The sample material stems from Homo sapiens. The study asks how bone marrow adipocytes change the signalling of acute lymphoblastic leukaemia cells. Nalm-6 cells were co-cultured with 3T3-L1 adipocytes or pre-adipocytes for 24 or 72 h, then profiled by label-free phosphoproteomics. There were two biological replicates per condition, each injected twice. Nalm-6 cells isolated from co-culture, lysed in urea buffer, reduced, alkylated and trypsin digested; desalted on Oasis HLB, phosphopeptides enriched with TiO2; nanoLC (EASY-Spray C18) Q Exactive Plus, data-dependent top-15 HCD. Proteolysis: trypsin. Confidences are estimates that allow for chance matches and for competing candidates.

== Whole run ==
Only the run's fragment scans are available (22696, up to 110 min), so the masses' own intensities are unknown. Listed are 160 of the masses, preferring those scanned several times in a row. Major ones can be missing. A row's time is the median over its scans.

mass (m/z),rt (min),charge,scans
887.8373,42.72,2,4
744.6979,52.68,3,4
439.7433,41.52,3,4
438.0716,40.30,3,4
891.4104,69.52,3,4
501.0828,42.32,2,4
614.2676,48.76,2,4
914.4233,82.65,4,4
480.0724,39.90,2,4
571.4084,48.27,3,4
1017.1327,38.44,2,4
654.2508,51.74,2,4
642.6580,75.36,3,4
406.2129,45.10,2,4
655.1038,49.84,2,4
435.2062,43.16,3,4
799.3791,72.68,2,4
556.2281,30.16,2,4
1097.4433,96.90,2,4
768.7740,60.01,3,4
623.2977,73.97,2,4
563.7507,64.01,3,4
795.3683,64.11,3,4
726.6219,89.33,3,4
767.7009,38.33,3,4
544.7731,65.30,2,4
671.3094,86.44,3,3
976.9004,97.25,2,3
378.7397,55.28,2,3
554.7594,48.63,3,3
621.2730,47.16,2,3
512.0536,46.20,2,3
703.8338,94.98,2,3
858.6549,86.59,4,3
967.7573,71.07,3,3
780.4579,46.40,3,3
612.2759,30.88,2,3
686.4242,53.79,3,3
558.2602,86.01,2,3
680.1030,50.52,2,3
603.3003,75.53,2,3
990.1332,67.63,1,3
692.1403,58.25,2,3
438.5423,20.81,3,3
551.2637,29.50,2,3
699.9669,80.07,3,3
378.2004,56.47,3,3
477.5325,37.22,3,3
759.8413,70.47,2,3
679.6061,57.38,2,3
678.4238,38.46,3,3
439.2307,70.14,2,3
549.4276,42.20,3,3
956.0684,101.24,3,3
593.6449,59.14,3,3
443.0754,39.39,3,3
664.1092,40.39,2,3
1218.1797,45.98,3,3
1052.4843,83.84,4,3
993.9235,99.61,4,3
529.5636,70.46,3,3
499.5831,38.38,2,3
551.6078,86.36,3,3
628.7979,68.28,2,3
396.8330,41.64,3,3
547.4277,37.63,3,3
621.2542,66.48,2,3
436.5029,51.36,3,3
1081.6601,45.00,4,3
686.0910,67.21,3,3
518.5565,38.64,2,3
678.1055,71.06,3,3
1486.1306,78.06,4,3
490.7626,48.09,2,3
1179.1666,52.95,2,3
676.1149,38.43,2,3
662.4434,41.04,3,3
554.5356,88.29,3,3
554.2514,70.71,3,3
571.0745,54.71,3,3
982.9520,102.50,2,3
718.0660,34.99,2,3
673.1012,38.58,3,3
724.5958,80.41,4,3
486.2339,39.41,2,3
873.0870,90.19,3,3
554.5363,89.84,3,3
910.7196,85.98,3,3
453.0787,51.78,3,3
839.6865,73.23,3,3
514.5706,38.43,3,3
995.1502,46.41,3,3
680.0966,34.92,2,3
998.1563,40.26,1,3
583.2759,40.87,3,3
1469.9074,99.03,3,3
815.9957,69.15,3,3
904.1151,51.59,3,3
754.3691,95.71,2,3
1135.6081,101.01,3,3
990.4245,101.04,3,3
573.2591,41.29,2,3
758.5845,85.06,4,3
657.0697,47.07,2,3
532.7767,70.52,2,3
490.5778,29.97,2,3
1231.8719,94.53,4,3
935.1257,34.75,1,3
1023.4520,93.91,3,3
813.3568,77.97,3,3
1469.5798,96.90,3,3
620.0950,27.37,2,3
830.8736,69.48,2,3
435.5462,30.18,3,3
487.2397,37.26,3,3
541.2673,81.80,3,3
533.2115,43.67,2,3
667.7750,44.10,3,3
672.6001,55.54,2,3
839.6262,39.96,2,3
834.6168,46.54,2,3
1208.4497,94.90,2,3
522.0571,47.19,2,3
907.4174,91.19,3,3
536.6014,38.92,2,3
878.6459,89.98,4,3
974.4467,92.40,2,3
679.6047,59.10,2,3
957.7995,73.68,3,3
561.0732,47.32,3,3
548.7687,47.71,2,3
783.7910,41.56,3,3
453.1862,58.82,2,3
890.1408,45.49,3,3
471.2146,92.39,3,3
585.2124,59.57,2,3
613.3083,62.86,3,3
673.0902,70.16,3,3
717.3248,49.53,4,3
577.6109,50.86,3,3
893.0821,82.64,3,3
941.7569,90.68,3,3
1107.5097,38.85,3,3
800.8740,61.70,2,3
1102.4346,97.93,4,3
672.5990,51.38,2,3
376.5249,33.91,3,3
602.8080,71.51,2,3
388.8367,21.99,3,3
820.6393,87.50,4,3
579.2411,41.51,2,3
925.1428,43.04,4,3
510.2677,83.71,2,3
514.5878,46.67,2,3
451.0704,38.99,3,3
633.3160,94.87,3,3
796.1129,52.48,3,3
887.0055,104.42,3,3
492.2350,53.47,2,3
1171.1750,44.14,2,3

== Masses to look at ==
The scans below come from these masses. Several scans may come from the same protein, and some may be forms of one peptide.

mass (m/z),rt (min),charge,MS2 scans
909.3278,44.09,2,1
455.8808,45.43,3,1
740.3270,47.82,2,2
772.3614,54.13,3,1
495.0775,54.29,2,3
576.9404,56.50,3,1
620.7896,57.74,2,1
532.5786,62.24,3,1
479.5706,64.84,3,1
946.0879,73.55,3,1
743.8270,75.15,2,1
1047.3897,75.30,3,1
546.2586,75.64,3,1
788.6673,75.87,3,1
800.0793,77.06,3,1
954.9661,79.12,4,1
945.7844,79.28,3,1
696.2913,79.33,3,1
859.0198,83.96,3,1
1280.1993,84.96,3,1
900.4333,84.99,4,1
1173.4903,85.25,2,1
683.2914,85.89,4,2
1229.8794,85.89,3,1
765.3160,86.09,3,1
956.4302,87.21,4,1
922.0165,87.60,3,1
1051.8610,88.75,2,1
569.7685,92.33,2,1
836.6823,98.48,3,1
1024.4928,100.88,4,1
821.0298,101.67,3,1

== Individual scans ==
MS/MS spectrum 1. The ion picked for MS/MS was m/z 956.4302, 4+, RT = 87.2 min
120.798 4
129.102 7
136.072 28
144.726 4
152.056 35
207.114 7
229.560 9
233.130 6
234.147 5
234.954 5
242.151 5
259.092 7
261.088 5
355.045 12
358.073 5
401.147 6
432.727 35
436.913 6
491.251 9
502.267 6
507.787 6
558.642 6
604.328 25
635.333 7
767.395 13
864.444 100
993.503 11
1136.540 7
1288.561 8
Top candidate: YAQGFLPEKLPQQDHTTTTDS[Phospho]EMEEPYLQESK isolated at M+2 (30%); alternatively YAQGFLPEKLPQQDHTTT[Phospho]TDSEMEEPYLQESK isolated at M+2 (15%); alternatively YAQGFLPEKLPQQDHTT[Phospho]TTDSEMEEPYLQESK isolated at M+2 (15%); alternatively YAQGFLPEKLPQQDHT[Phospho]TTTDSEMEEPYLQESK isolated at M+2 (15%)
Assigned peaks for the leading candidate: 129.102 y1-18 | 207.114 a2 | 234.147 y2 | 242.151 LQ internal | 259.092 EE internal | 432.727 y7^2 | 491.251 y4 | 502.267 PYLQ internal | 604.328 y5 | 767.395 y6 | 864.444 y7 | 993.503 y8 | 1136.540 b20^2 | 1288.561 y22-98^2

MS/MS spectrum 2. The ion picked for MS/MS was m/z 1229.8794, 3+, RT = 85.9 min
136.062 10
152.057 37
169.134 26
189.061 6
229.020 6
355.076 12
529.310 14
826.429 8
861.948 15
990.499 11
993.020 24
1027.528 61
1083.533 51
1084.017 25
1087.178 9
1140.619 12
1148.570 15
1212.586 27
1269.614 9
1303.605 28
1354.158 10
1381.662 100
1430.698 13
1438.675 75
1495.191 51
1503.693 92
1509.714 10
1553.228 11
Top candidate: ENSGPVENGVS[Phospho]DQEGEEQAREPELPC[Carbamidomethyl]GLAPAVSR (85%)
Assigned peaks: 529.310 y5 | 826.429 y15^2 | 861.948 y16^2 | 990.499 y18^2 | 1027.528 y10 | 1083.533 y20^2 | 1140.619 y11 | 1269.614 y23^2 | 1503.693 y28-98^2 | 1553.228 y29-98^2

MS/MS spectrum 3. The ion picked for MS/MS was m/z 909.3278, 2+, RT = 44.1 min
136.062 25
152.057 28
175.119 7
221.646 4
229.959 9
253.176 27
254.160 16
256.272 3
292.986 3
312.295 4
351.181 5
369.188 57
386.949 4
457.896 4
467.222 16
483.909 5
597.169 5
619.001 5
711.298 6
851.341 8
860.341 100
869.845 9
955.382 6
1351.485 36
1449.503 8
Top candidate: RPDPDS[Phospho]DEDEDYER (90%)
Assigned peaks: 175.119 y1 | 254.160 b2 | 351.181 b3-18 | 369.188 b3 | 467.222 y3 | 711.298 y5 | 860.341 precursor-98^2 | 955.382 y7 | 1351.485 y11-98

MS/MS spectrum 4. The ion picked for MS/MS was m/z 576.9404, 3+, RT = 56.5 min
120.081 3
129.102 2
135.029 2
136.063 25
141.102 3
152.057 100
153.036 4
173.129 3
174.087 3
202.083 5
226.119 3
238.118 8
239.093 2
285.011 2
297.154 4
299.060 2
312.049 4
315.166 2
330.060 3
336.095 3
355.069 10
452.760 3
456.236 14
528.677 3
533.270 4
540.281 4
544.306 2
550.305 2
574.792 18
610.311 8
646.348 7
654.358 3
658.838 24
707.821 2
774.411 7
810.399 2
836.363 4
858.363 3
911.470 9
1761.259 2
Top candidate: NSLPAS[Phospho]PAHQLSSSPR (99%)
Assigned peaks: 174.087 a2 | 202.083 b2 | 297.154 b3-18 | 315.166 b3 | 336.095 PAS[Phospho] internal | 456.236 y8^2 | 533.270 y5 | 540.281 y10^2 | 574.792 y11-98^2 | 610.311 y12-98^2 | 646.348 y6 | 658.838 y13-98^2 | 707.821 y13^2 | 774.411 y7 | 911.470 y8

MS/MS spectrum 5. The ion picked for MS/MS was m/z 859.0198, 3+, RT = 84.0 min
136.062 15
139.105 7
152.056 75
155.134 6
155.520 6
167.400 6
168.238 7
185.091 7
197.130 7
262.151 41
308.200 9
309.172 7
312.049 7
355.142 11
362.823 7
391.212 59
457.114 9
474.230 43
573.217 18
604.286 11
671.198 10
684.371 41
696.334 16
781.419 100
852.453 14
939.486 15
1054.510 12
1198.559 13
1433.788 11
Top candidate: no peptide assigned

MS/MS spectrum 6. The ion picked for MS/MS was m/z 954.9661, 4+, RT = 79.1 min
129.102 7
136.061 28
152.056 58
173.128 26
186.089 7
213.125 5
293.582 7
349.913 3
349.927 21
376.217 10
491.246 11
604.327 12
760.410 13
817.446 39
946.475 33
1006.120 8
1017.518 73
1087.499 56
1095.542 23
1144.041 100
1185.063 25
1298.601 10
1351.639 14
Top candidate: SLDGAAAVDSADRS[Phospho]PRPTSAPAITQGQVAEGGVLDASAK (45%); alternatively SLDGAAAVDSADRSPRPTS[Phospho]APAITQGQVAEGGVLDASAK (15%); alternatively S[Phospho]LDGAAAVDSADRSPRPTSAPAITQGQVAEGGVLDASAK (10%); alternatively SLDGAAAVDS[Phospho]ADRSPRPTSAPAITQGQVAEGGVLDASAK (10%)
Assigned peaks for the leading candidate: 129.102 y1-18 | 173.128 a2 | 186.089 QG internal | 376.217 y4 | 491.246 y5 | 604.327 y6 | 760.410 y8 | 817.446 y9 | 946.475 y10 | 1017.518 y11 | 1087.499 b22^2 | 1144.041 b23^2 | 1298.601 b14-98

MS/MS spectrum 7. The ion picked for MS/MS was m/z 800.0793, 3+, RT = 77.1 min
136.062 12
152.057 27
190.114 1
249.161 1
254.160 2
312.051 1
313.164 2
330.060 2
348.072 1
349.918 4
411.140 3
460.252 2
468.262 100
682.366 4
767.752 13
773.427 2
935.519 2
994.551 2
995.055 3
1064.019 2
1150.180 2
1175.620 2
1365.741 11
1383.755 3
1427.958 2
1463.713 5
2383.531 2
Top candidate: SRS[Phospho]PLLVTVVESDPRPQGQPR (50%); alternatively S[Phospho]RSPLLVTVVESDPRPQGQPR (10%)
Assigned peaks for the leading candidate: 254.160 y2-18 | 313.164 b3-98 | 411.140 b3 | 468.262 y8^2 | 682.366 y6 | 935.519 y8 | 994.551 y18^2 | 995.055 y18^2 iso1 | 1365.741 b13-98 | 1463.713 b13

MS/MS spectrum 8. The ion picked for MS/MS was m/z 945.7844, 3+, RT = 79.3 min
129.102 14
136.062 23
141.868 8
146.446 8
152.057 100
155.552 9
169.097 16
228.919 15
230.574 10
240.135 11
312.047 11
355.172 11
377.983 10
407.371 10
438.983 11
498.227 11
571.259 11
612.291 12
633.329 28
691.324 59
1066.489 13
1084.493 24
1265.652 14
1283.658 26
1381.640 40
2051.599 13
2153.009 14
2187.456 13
Top candidate: no peptide assigned

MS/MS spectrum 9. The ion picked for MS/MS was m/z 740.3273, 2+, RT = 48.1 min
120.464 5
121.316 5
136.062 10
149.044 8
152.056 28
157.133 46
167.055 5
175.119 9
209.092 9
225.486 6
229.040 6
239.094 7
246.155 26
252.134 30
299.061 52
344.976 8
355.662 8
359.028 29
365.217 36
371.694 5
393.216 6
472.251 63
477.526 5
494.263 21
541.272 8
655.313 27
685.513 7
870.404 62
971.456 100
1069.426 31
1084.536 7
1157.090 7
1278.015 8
Top candidate: EPAITSQNS[Phospho]PEAR (99%)
Assigned peaks: 175.119 y1 | 209.092 b2-18 | 246.155 y2 | 393.216 b4-18 | 472.251 y4 | 494.263 b5-18 | 541.272 y5-98 | 655.313 y6-98 | 870.404 y8-98 | 971.456 y9-98 | 1069.426 y9 | 1084.536 y10-98

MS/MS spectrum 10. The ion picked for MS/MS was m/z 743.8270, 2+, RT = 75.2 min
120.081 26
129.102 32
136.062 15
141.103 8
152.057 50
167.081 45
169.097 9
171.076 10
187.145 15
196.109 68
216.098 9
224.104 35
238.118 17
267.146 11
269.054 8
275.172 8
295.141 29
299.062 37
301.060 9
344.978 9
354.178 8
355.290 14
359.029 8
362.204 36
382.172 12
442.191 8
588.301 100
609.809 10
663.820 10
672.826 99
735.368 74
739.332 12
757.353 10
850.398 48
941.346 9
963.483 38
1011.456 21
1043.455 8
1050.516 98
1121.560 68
Top candidate: TS[Phospho]PASLDFPESQK (85%); alternatively T[Phospho]SPASLDFPESQK (15%)
Assigned peaks for the leading candidate: 120.081 imm(F) | 129.102 y1-18 | 141.103 PA-28 internal | 169.097 PA internal | 171.076 b2-98 | 216.098 SQ internal | 269.054 b2 | 275.172 y2 | 362.204 y3 | 588.301 y5 | 609.809 y11^2 | 735.368 y6 | 850.398 y7 | 963.483 y8 | 1050.516 y9 | 1121.560 y10

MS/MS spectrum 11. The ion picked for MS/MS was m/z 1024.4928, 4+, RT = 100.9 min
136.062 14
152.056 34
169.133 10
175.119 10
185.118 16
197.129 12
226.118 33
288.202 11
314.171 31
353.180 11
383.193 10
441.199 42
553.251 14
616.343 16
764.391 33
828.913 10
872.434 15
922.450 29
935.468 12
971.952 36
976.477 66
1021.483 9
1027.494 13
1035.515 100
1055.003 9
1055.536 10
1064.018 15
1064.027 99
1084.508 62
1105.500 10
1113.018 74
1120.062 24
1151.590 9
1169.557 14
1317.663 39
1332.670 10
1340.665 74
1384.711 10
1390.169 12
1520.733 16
Top candidate: LAEAPSPAPTPSPTPVEDLGPQTSTS[Phospho]PGRLSPDFAEELR (45%); alternatively LAEAPSPAPTPSPTPVEDLGPQTSTSPGRLS[Phospho]PDFAEELR (25%); alternatively LAEAPSPAPTPSPTPVEDLGPQTST[Phospho]SPGRLSPDFAEELR (15%)
Assigned peaks for the leading candidate: 169.133 PV-28 internal | 175.119 y1 | 197.129 PV internal | 226.118 PQ internal | 288.202 y2 | 314.171 b3 | 353.180 APSP internal | 383.193 PTPS internal | 441.199 PVED internal | 764.391 y6 | 828.913 y15-98^2 | 872.434 y16-98^2 | 935.468 b10 | 971.952 y17^2 | 976.477 y8 | 1035.515 y19-98^2 | 1064.027 y20-98^2 | 1084.508 y19^2 | 1113.018 y20^2 | 1169.557 y21^2 | 1317.663 b14 | 1332.670 y11 | 1340.665 y25-98^2

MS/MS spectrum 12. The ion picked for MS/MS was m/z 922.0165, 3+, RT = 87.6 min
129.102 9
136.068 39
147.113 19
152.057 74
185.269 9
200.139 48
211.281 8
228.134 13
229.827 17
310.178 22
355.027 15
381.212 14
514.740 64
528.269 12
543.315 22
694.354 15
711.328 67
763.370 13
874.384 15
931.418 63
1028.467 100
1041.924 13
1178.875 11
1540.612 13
Top candidate: NLEHLSS[Phospho]FS[Phospho]SDEDDPGYSQDAYK (30%); alternatively NLEHLSS[Phospho]FSS[Phospho]DEDDPGYSQDAYK (30%); alternatively NLEHLSSFS[Phospho]S[Phospho]DEDDPGYSQDAYK (20%)
Assigned peaks for the leading candidate: 129.102 y1-18 | 147.113 y1 | 200.139 a2 | 228.134 b2 | 310.178 y2 | 381.212 y3 | 514.740 y9^2 | 694.354 b6 | 711.328 y6 | 763.370 b7-98 | 874.384 y7 | 931.418 y8 | 1028.467 y9

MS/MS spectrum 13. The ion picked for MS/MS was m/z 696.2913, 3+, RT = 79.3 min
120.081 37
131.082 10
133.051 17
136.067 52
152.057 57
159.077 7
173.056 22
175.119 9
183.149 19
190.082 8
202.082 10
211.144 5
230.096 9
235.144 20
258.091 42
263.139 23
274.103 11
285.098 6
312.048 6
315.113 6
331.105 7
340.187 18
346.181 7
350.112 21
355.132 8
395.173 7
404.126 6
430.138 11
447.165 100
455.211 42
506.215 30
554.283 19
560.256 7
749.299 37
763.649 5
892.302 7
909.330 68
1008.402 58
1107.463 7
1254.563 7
Top candidate: SADEPMTTFVVC[Carbamidomethyl]NEC[Carbamidomethyl]GNR (99%)
Assigned peaks: 120.081 imm(F) | 131.082 a2 | 159.077 b2 | 175.119 y1 | 274.103 b3 | 346.181 y3 | 404.126 C[Carbamidomethyl]NE internal | 506.215 y4 | 749.299 y6 | 892.302 y7-17 | 909.330 y7 | 1008.402 y8 | 1107.463 y9

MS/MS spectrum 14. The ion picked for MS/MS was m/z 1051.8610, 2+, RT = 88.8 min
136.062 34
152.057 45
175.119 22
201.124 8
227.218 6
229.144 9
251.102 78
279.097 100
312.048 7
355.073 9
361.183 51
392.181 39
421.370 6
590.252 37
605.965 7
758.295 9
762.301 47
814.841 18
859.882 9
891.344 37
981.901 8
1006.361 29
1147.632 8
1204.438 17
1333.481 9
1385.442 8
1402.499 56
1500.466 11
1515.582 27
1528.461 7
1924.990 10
Top candidate: DYLLS[Phospho]ES[Phospho]EDEGDNDGER (99%)
Assigned peaks: 175.119 y1 | 251.102 a2 | 279.097 b2 | 361.183 y3 | 392.181 b3 | 590.252 y5 | 762.301 y7 | 891.344 y8 | 1006.361 y9 | 1204.438 y11-98 | 1333.481 y12-98 | 1500.466 y13-98

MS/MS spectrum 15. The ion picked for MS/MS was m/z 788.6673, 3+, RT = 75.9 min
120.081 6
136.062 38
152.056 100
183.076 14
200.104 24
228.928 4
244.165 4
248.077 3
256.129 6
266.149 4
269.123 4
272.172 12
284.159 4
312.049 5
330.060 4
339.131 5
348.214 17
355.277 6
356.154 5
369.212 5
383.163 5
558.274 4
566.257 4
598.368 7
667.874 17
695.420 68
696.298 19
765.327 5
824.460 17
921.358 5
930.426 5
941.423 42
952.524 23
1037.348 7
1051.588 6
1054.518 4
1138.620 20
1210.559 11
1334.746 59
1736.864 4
Top candidate: LPASPSGSEDLSSVSSS[Phospho]PTSS[Phospho]PK (65%); alternatively LPASPSGSEDLSSVSSS[Phospho]PTS[Phospho]SPK (10%)
Assigned peaks for the leading candidate: 244.165 y2 | 369.212 b4 | 383.163 y7-98^2 | 696.298 y6 | 765.327 y7-98 | 941.423 b10 | 1037.348 y9 | 1054.518 b11 | 1210.559 b13-18

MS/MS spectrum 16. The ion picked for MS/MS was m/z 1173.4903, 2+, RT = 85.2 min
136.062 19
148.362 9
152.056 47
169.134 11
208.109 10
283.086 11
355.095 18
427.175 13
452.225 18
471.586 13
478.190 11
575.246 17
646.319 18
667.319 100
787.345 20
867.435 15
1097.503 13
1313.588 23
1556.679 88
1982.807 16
Top candidate: [Gln->pyro-Glu]-QIDSS[Phospho]PVGGETDETTVSQNYR (85%)
Assigned peaks: 427.175 b4 | 452.225 y3 | 667.319 y5 | 867.435 y7 | 1097.503 y9 | 1313.588 y11 | 1556.679 y14

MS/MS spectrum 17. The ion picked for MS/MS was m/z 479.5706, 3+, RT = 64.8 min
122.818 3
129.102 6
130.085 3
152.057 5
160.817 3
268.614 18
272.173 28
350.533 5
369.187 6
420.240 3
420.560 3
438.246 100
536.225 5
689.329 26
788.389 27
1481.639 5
Top candidate: KTQMAEVLPS[Phospho]PR (90%)
Assigned peaks: 268.614 y4^2 | 272.173 y2 | 438.246 y4-98 | 536.225 y4 | 689.329 b6 | 788.389 b7

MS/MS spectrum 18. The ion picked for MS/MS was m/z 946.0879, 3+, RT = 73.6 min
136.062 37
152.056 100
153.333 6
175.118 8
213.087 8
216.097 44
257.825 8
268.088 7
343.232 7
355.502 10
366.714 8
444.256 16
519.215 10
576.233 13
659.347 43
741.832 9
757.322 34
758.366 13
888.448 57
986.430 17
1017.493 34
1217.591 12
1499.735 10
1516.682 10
Top candidate: SQSSEGVSSLSSSPSNSLETQSQS[Phospho]LSR (55%); alternatively SQSSEGVSSLSSSPSNSLETQSQSLS[Phospho]R (35%)
Assigned peaks for the leading candidate: 175.118 y1 | 216.097 b2 | 444.256 y4-98 | 659.347 y6-98 | 757.322 y6 | 758.366 y14-98^2 | 888.448 y8-98 | 986.430 y8 | 1017.493 y9-98

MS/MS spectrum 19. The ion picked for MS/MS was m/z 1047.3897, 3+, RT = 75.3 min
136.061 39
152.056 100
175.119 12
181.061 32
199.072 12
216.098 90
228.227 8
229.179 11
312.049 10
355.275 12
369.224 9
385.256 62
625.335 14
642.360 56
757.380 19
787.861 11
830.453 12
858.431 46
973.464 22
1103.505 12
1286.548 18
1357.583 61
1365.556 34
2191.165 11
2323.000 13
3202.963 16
Top candidate: SQS[Phospho]DLDDQHDYDSVAS[Phospho]DEDTDQEPLR (50%); alternatively SQSDLDDQHDYDS[Phospho]VAS[Phospho]DEDTDQEPLR (20%); alternatively SQSDLDDQHDY[Phospho]DSVAS[Phospho]DEDTDQEPLR (15%)
Assigned peaks for the leading candidate: 175.119 y1 | 199.072 b2-17 | 216.098 b2 | 385.256 y3 | 625.335 y5-17 | 642.360 y5 | 757.380 y6 | 858.431 y7 | 973.464 y8 | 1286.548 y11-98 | 1357.583 y12-98

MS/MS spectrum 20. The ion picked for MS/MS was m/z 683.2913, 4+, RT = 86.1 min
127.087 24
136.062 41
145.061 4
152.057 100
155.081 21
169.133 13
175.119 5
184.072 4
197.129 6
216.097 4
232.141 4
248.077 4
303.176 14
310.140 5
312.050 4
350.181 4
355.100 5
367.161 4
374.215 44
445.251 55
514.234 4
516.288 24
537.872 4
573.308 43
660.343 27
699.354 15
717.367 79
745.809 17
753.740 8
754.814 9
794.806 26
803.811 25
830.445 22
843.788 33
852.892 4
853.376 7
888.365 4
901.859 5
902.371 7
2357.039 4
Top candidate: GPPDFS[Phospho]S[Phospho]DEEREPTPVLGSGAAAAGR (35%); alternatively GPPDFS[Phospho]SDEEREPT[Phospho]PVLGSGAAAAGR (35%); alternatively GPPDFSS[Phospho]DEEREPT[Phospho]PVLGSGAAAAGR (25%)
Assigned peaks for the leading candidate: 127.087 a2 | 145.061 GS internal | 155.081 b2 | 169.133 PV-28 internal | 175.119 y1 | 197.129 PV internal | 216.097 SGA internal | 232.141 y2 | 303.176 y3 | 310.140 PPD internal | 350.181 y9-18^2 | 367.161 b4 | 374.215 y4 | 445.251 y5 | 514.234 b5 | 516.288 y6 | 573.308 y7 | 660.343 y8 | 699.354 y9-18 | 717.367 y9 | 753.740 b12^2 | 803.811 b14-98^2 | 830.445 y10 | 843.788 b14-18^2 | 901.859 b16-98^2

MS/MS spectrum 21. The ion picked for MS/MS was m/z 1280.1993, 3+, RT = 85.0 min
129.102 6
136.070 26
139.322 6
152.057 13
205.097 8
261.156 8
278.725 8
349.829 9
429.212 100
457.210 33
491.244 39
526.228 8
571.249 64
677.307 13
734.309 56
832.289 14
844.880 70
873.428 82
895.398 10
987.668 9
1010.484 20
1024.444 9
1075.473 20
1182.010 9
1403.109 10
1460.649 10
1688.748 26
Top candidate: [Gln->pyro-Glu]-QIS[Phospho]YNYSDLDQSNVTEETPEGEEHHPVADTENK (85%)
Assigned peaks: 129.102 y1-18 | 261.156 y2 | 457.210 b4-98 | 491.244 y4 | 571.249 b5-98 | 677.307 y6 | 734.309 b6-98 | 832.289 b6 | 844.880 y15^2 | 873.428 y8 | 895.398 y16^2 | 1010.484 y9 | 1024.444 y18^2 | 1403.109 y25^2 | 1460.649 y26^2 | 1688.748 y15

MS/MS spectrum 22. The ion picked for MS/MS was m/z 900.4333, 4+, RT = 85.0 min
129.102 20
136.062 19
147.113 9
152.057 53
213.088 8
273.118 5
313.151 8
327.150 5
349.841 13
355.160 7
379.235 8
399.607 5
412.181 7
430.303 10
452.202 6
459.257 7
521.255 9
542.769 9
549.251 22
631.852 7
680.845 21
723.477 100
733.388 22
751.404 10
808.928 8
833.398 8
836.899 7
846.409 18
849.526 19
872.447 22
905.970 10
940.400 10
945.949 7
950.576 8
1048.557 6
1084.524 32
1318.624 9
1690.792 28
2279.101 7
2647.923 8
Top candidate: EDKPPLAPSGGTEGPEQPPPPC[Carbamidomethyl]PSQTGS[Phospho]PPVGLIK (90%)
Assigned peaks: 129.102 y1-18 | 147.113 y1 | 313.151 PSQ internal | 355.160 b3-18 | 379.235 PPLA internal | 412.181 GPEQ internal | 430.303 y4 | 549.251 PPPPC[Carbamidomethyl] internal | 680.845 y13^2 | 723.477 y7 | 733.388 b7-18 | 751.404 b7 | 808.928 y16-98^2 | 836.899 b17-18^2 | 849.526 y9-98 | 950.576 y10-98 | 1318.624 b14-18 | 1690.792 b17

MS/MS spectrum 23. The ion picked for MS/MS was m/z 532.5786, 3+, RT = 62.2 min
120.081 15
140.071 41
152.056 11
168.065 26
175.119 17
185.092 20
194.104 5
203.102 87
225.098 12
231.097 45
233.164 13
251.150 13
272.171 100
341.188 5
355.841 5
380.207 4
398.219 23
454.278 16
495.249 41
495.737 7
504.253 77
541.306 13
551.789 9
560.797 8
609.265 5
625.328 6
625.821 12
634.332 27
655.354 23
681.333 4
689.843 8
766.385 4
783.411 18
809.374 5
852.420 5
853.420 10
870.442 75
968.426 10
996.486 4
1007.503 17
Top candidate: TEFLHSQNSLS[Phospho]PR (98%)
Assigned peaks: 120.081 imm(F) | 175.119 y1 | 203.102 a2 | 225.098 HS internal | 231.097 b2 | 251.150 LH internal | 272.171 y2 | 341.188 y3-98 | 398.219 FLH internal | 454.278 y4-98 | 504.253 y9-98^2 | 541.306 y5-98 | 560.797 y10-98^2 | 634.332 y11-98^2 | 655.354 y6-98 | 783.411 y7-98 | 870.442 y8-98 | 968.426 y8 | 1007.503 y9-98

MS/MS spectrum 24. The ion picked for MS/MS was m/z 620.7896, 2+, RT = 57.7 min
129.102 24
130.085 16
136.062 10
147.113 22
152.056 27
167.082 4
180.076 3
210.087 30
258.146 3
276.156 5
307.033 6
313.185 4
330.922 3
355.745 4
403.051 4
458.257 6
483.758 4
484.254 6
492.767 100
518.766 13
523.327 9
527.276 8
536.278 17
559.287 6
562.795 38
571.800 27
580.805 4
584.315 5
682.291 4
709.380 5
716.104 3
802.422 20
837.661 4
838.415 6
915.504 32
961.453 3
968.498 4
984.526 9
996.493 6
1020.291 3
Top candidate: ASS[Phospho]LSRPWEK (95%)
Assigned peaks: 129.102 y1-18 | 130.085 y1-17 | 147.113 y1 | 258.146 y2-18 | 276.156 y2 | 458.257 y7^2 | 492.767 y8-98^2 | 527.276 SRPW internal | 536.278 y9-98^2 | 559.287 y4 | 571.800 precursor-98^2 | 584.315 b6-98 | 682.291 b6 | 802.422 y6 | 915.504 y7 | 984.526 y8-98 | 996.493 b9-98

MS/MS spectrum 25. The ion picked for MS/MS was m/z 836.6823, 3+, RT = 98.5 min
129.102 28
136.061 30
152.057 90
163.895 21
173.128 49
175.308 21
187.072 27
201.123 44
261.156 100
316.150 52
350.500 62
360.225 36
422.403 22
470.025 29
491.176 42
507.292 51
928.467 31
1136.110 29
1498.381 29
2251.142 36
Top candidate: SLDAEQPDYDLDS[Phospho]EDEVFVNK (85%); alternatively SLDAEQPDY[Phospho]DLDSEDEVFVNK (5%)
Assigned peaks for the leading candidate: 129.102 y1-18 | 173.128 a2 | 201.123 b2 | 261.156 y2 | 316.150 b3 | 360.225 y3 | 491.176 PDYD internal | 507.292 y4

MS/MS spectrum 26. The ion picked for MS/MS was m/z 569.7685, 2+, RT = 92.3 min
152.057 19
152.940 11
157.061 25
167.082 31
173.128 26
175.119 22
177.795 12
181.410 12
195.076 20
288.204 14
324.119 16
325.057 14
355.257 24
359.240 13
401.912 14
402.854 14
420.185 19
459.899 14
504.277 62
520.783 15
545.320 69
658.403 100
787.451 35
Top candidate: unassigned

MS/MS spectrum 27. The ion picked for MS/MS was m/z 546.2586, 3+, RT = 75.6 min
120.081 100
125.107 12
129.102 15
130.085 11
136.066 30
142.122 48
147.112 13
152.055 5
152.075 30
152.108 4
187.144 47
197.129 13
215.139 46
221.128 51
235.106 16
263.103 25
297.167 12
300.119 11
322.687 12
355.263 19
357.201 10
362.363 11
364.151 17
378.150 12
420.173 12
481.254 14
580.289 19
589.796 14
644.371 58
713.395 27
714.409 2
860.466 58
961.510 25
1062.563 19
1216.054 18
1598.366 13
Top candidate: LTFDTTFS[Phospho]PNTGKK (99%)
Assigned peaks: 120.081 imm(F) | 129.102 y1-18 | 130.085 y1-17 | 147.112 y1 | 187.144 a2 | 197.129 b2-18 | 215.139 b2 | 235.106 FD-28 internal | 263.103 FD internal | 322.687 y6^2 | 357.201 y7-98^2 | 364.151 TFD internal | 481.254 y9-98^2 | 644.371 y6 | 713.395 y7-98 | 860.466 y8-98 | 961.510 y9-98 | 1062.563 y10-98

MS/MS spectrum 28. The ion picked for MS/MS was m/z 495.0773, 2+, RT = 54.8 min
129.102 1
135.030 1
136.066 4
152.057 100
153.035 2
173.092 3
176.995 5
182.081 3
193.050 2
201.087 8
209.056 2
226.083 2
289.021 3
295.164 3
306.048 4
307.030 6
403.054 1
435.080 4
Top candidate: no peptide assigned

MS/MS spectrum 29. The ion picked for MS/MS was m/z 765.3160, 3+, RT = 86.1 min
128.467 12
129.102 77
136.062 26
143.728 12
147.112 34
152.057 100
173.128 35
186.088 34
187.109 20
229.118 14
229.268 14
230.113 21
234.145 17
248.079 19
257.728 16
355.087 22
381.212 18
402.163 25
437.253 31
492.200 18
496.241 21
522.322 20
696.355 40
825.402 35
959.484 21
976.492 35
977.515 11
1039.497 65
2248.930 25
Top candidate: GQESSS[Phospho]DQEQVDVESIDFSK (40%); alternatively GQESS[Phospho]SDQEQVDVESIDFSK (35%); alternatively GQES[Phospho]SSDQEQVDVESIDFSK (10%)
Assigned peaks for the leading candidate: 129.102 y1-18 | 147.112 y1 | 186.088 b2 | 234.145 y2 | 381.212 y3 | 402.163 b4 | 496.241 y4 | 696.355 y6 | 825.402 y7 | 1039.497 y9

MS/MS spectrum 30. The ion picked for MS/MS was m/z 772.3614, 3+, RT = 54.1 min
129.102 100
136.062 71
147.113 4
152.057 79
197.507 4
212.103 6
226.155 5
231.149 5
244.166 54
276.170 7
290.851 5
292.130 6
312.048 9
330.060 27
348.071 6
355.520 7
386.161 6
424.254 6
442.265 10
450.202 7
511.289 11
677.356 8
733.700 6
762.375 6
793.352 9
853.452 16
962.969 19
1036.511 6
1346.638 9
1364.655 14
Top candidate: KFSGFSAKPNNSGEAPSS[Phospho]PTPK (65%); alternatively KFSGFSAKPNNSGEAPSSPT[Phospho]PK (15%); alternatively KFSGFSAKPNNSGEAPS[Phospho]SPTPK (10%)
Assigned peaks for the leading candidate: 129.102 y1-18 | 147.113 y1 | 226.155 y2-18 | 244.166 y2 | 276.170 b2 | 292.130 FSG internal | 424.254 y4-18 | 442.265 y4 | 511.289 y5-98 | 793.352 y7 | 853.452 b8 | 1364.655 y14-98

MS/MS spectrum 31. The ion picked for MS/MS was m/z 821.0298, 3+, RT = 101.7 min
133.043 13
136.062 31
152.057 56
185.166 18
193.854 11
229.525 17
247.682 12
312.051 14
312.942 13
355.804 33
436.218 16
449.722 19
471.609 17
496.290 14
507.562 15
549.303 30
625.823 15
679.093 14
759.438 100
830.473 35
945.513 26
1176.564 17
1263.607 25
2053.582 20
Top candidate: DS[Phospho]SLTC[Carbamidomethyl]LAGNVSAC[Carbamidomethyl]DAPILSSSR (35%); alternatively DSS[Phospho]LTC[Carbamidomethyl]LAGNVSAC[Carbamidomethyl]DAPILSSSR (30%); alternatively DSSLT[Phospho]C[Carbamidomethyl]LAGNVSAC[Carbamidomethyl]DAPILSSSR (20%)
Assigned peaks for the leading candidate: 133.043 imm(C(cam)) | 436.218 y4 | 549.303 y5 | 759.438 y7 | 830.473 y8 | 945.513 y9 | 1176.564 y11 | 1263.607 y12

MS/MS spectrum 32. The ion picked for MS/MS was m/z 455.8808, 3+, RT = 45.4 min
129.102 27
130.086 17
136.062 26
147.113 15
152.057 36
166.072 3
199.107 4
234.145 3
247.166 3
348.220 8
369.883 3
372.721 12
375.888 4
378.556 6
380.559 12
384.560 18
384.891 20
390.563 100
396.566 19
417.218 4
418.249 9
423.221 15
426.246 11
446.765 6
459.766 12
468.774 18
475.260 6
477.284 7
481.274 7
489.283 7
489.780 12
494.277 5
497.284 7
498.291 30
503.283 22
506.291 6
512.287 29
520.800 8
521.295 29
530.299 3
Top candidate: RLSS[Phospho]LRAS[Phospho]TSK (40%); alternatively RLS[Phospho]SLRAS[Phospho]TSK (20%); alternatively RLSS[Phospho]LRAST[Phospho]SK (10%); alternatively RLS[Phospho]SLRAST[Phospho]SK (5%)
Assigned peaks for the leading candidate: 129.102 y1-18 | 130.086 y1-17 | 147.113 y1 | 234.145 y2 | 348.220 b6-98^2 | 372.721 y7-98^2 | 423.221 precursor-98^3 | 426.246 b4-98 | 475.260 y5-98

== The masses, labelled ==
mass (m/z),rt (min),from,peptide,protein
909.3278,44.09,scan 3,RPDPDS[Phospho]DEDEDYER,RBM17
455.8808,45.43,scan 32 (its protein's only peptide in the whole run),RLSS[Phospho]LRAS[Phospho]TSK (only a guess),"RPS6, if the peptide is right (rests on one peptide)"
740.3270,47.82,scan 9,EPAITSQNS[Phospho]PEAR,TCEA1
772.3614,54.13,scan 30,KFSGFSAKPNNSGEAPSS[Phospho]PTPK (site uncertain),LIG3
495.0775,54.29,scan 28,no label,-
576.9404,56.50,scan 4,NSLPAS[Phospho]PAHQLSSSPR,DOT1L
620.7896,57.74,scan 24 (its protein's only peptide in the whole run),ASS[Phospho]LSRPWEK,PLEKHO1 (rests on one peptide)
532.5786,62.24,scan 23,TEFLHSQNSLS[Phospho]PR,SIPA1
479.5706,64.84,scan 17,KTQMAEVLPS[Phospho]PR,TOP2A
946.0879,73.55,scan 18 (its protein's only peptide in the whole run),SQSSEGVSSLSSSPSNSLETQSQS[Phospho]LSR (site uncertain),UBE4B (rests on one peptide)
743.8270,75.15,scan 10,TS[Phospho]PASLDFPESQK (site uncertain),CHAMP1
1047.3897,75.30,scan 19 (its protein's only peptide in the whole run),SQS[Phospho]DLDDQHDYDSVAS[Phospho]DEDTDQEPLR (site uncertain),GIT1 (rests on one peptide)
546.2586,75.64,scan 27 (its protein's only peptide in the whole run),LTFDTTFS[Phospho]PNTGKK,VDAC2 (rests on one peptide)
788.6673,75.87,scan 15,LPASPSGSEDLSSVSSS[Phospho]PTSS[Phospho]PK (uncertain),"KANSL3, if the peptide is right"
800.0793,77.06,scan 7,SRS[Phospho]PLLVTVVESDPRPQGQPR (only a guess),"TASOR2, if the peptide is right"
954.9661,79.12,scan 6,SLDGAAAVDSADRS[Phospho]PRPTSAPAITQGQVAEGGVLDASAK (only a guess),"EPB41, if the peptide is right"
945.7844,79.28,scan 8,no label,-
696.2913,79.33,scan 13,SADEPMTTFVVC[Carbamidomethyl]NEC[Carbamidomethyl]GNR,TCEA1
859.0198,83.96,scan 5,no label,-
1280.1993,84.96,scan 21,[Gln->pyro-Glu]-QIS[Phospho]YNYSDLDQSNVTEETPEGEEHHPVADTENK,SERBP1
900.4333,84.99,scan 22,EDKPPLAPSGGTEGPEQPPPPC[Carbamidomethyl]PSQTGS[Phospho]PPVGLIK,ATXN2L
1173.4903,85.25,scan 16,[Gln->pyro-Glu]-QIDSS[Phospho]PVGGETDETTVSQNYR,SEC16A
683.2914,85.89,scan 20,GPPDFS[Phospho]S[Phospho]DEEREPTPVLGSGAAAAGR (site uncertain),TMPO
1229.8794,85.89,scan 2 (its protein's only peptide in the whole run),ENSGPVENGVS[Phospho]DQEGEEQAREPELPC[Carbamidomethyl]GLAPAVSR,GEMIN5 (rests on one peptide)
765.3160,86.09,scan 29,GQESSS[Phospho]DQEQVDVESIDFSK (site uncertain),CHAMP1
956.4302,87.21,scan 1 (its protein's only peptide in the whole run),YAQGFLPEKLPQQDHTTTTDS[Phospho]EMEEPYLQESK isolated at M+2 (only a guess),"PHC2, if the peptide is right (rests on one peptide)"
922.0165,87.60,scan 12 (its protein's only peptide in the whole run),NLEHLSS[Phospho]FS[Phospho]SDEDDPGYSQDAYK (only a guess),"QSER1, if the peptide is right (rests on one peptide)"
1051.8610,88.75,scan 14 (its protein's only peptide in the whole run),DYLLS[Phospho]ES[Phospho]EDEGDNDGER,UTP14A (rests on one peptide)
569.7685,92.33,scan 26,no label,-
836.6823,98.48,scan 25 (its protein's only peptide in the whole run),SLDAEQPDYDLDS[Phospho]EDEVFVNK (site uncertain),EPC1 (rests on one peptide)
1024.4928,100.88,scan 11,LAEAPSPAPTPSPTPVEDLGPQTSTS[Phospho]PGRLSPDFAEELR (site uncertain),a variant or close relative of SCRIB
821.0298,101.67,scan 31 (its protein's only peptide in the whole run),DS[Phospho]SLTC[Carbamidomethyl]LAGNVSAC[Carbamidomethyl]DAPILSSSR (site uncertain),IL7R (rests on one peptide)

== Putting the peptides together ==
- Scans 9 and 13: 2 peptides of Transcription elongation factor A protein 1 (TCEA1, P23193). These scans cover residues 92-104 and 280-297 of its 301 residues.
- Scans 10 and 29: 2 peptides of Chromosome alignment-maintaining phosphoprotein 1 (CHAMP1, Q96JM3). These scans cover residues 458-470 and 648-667 of its 812 residues.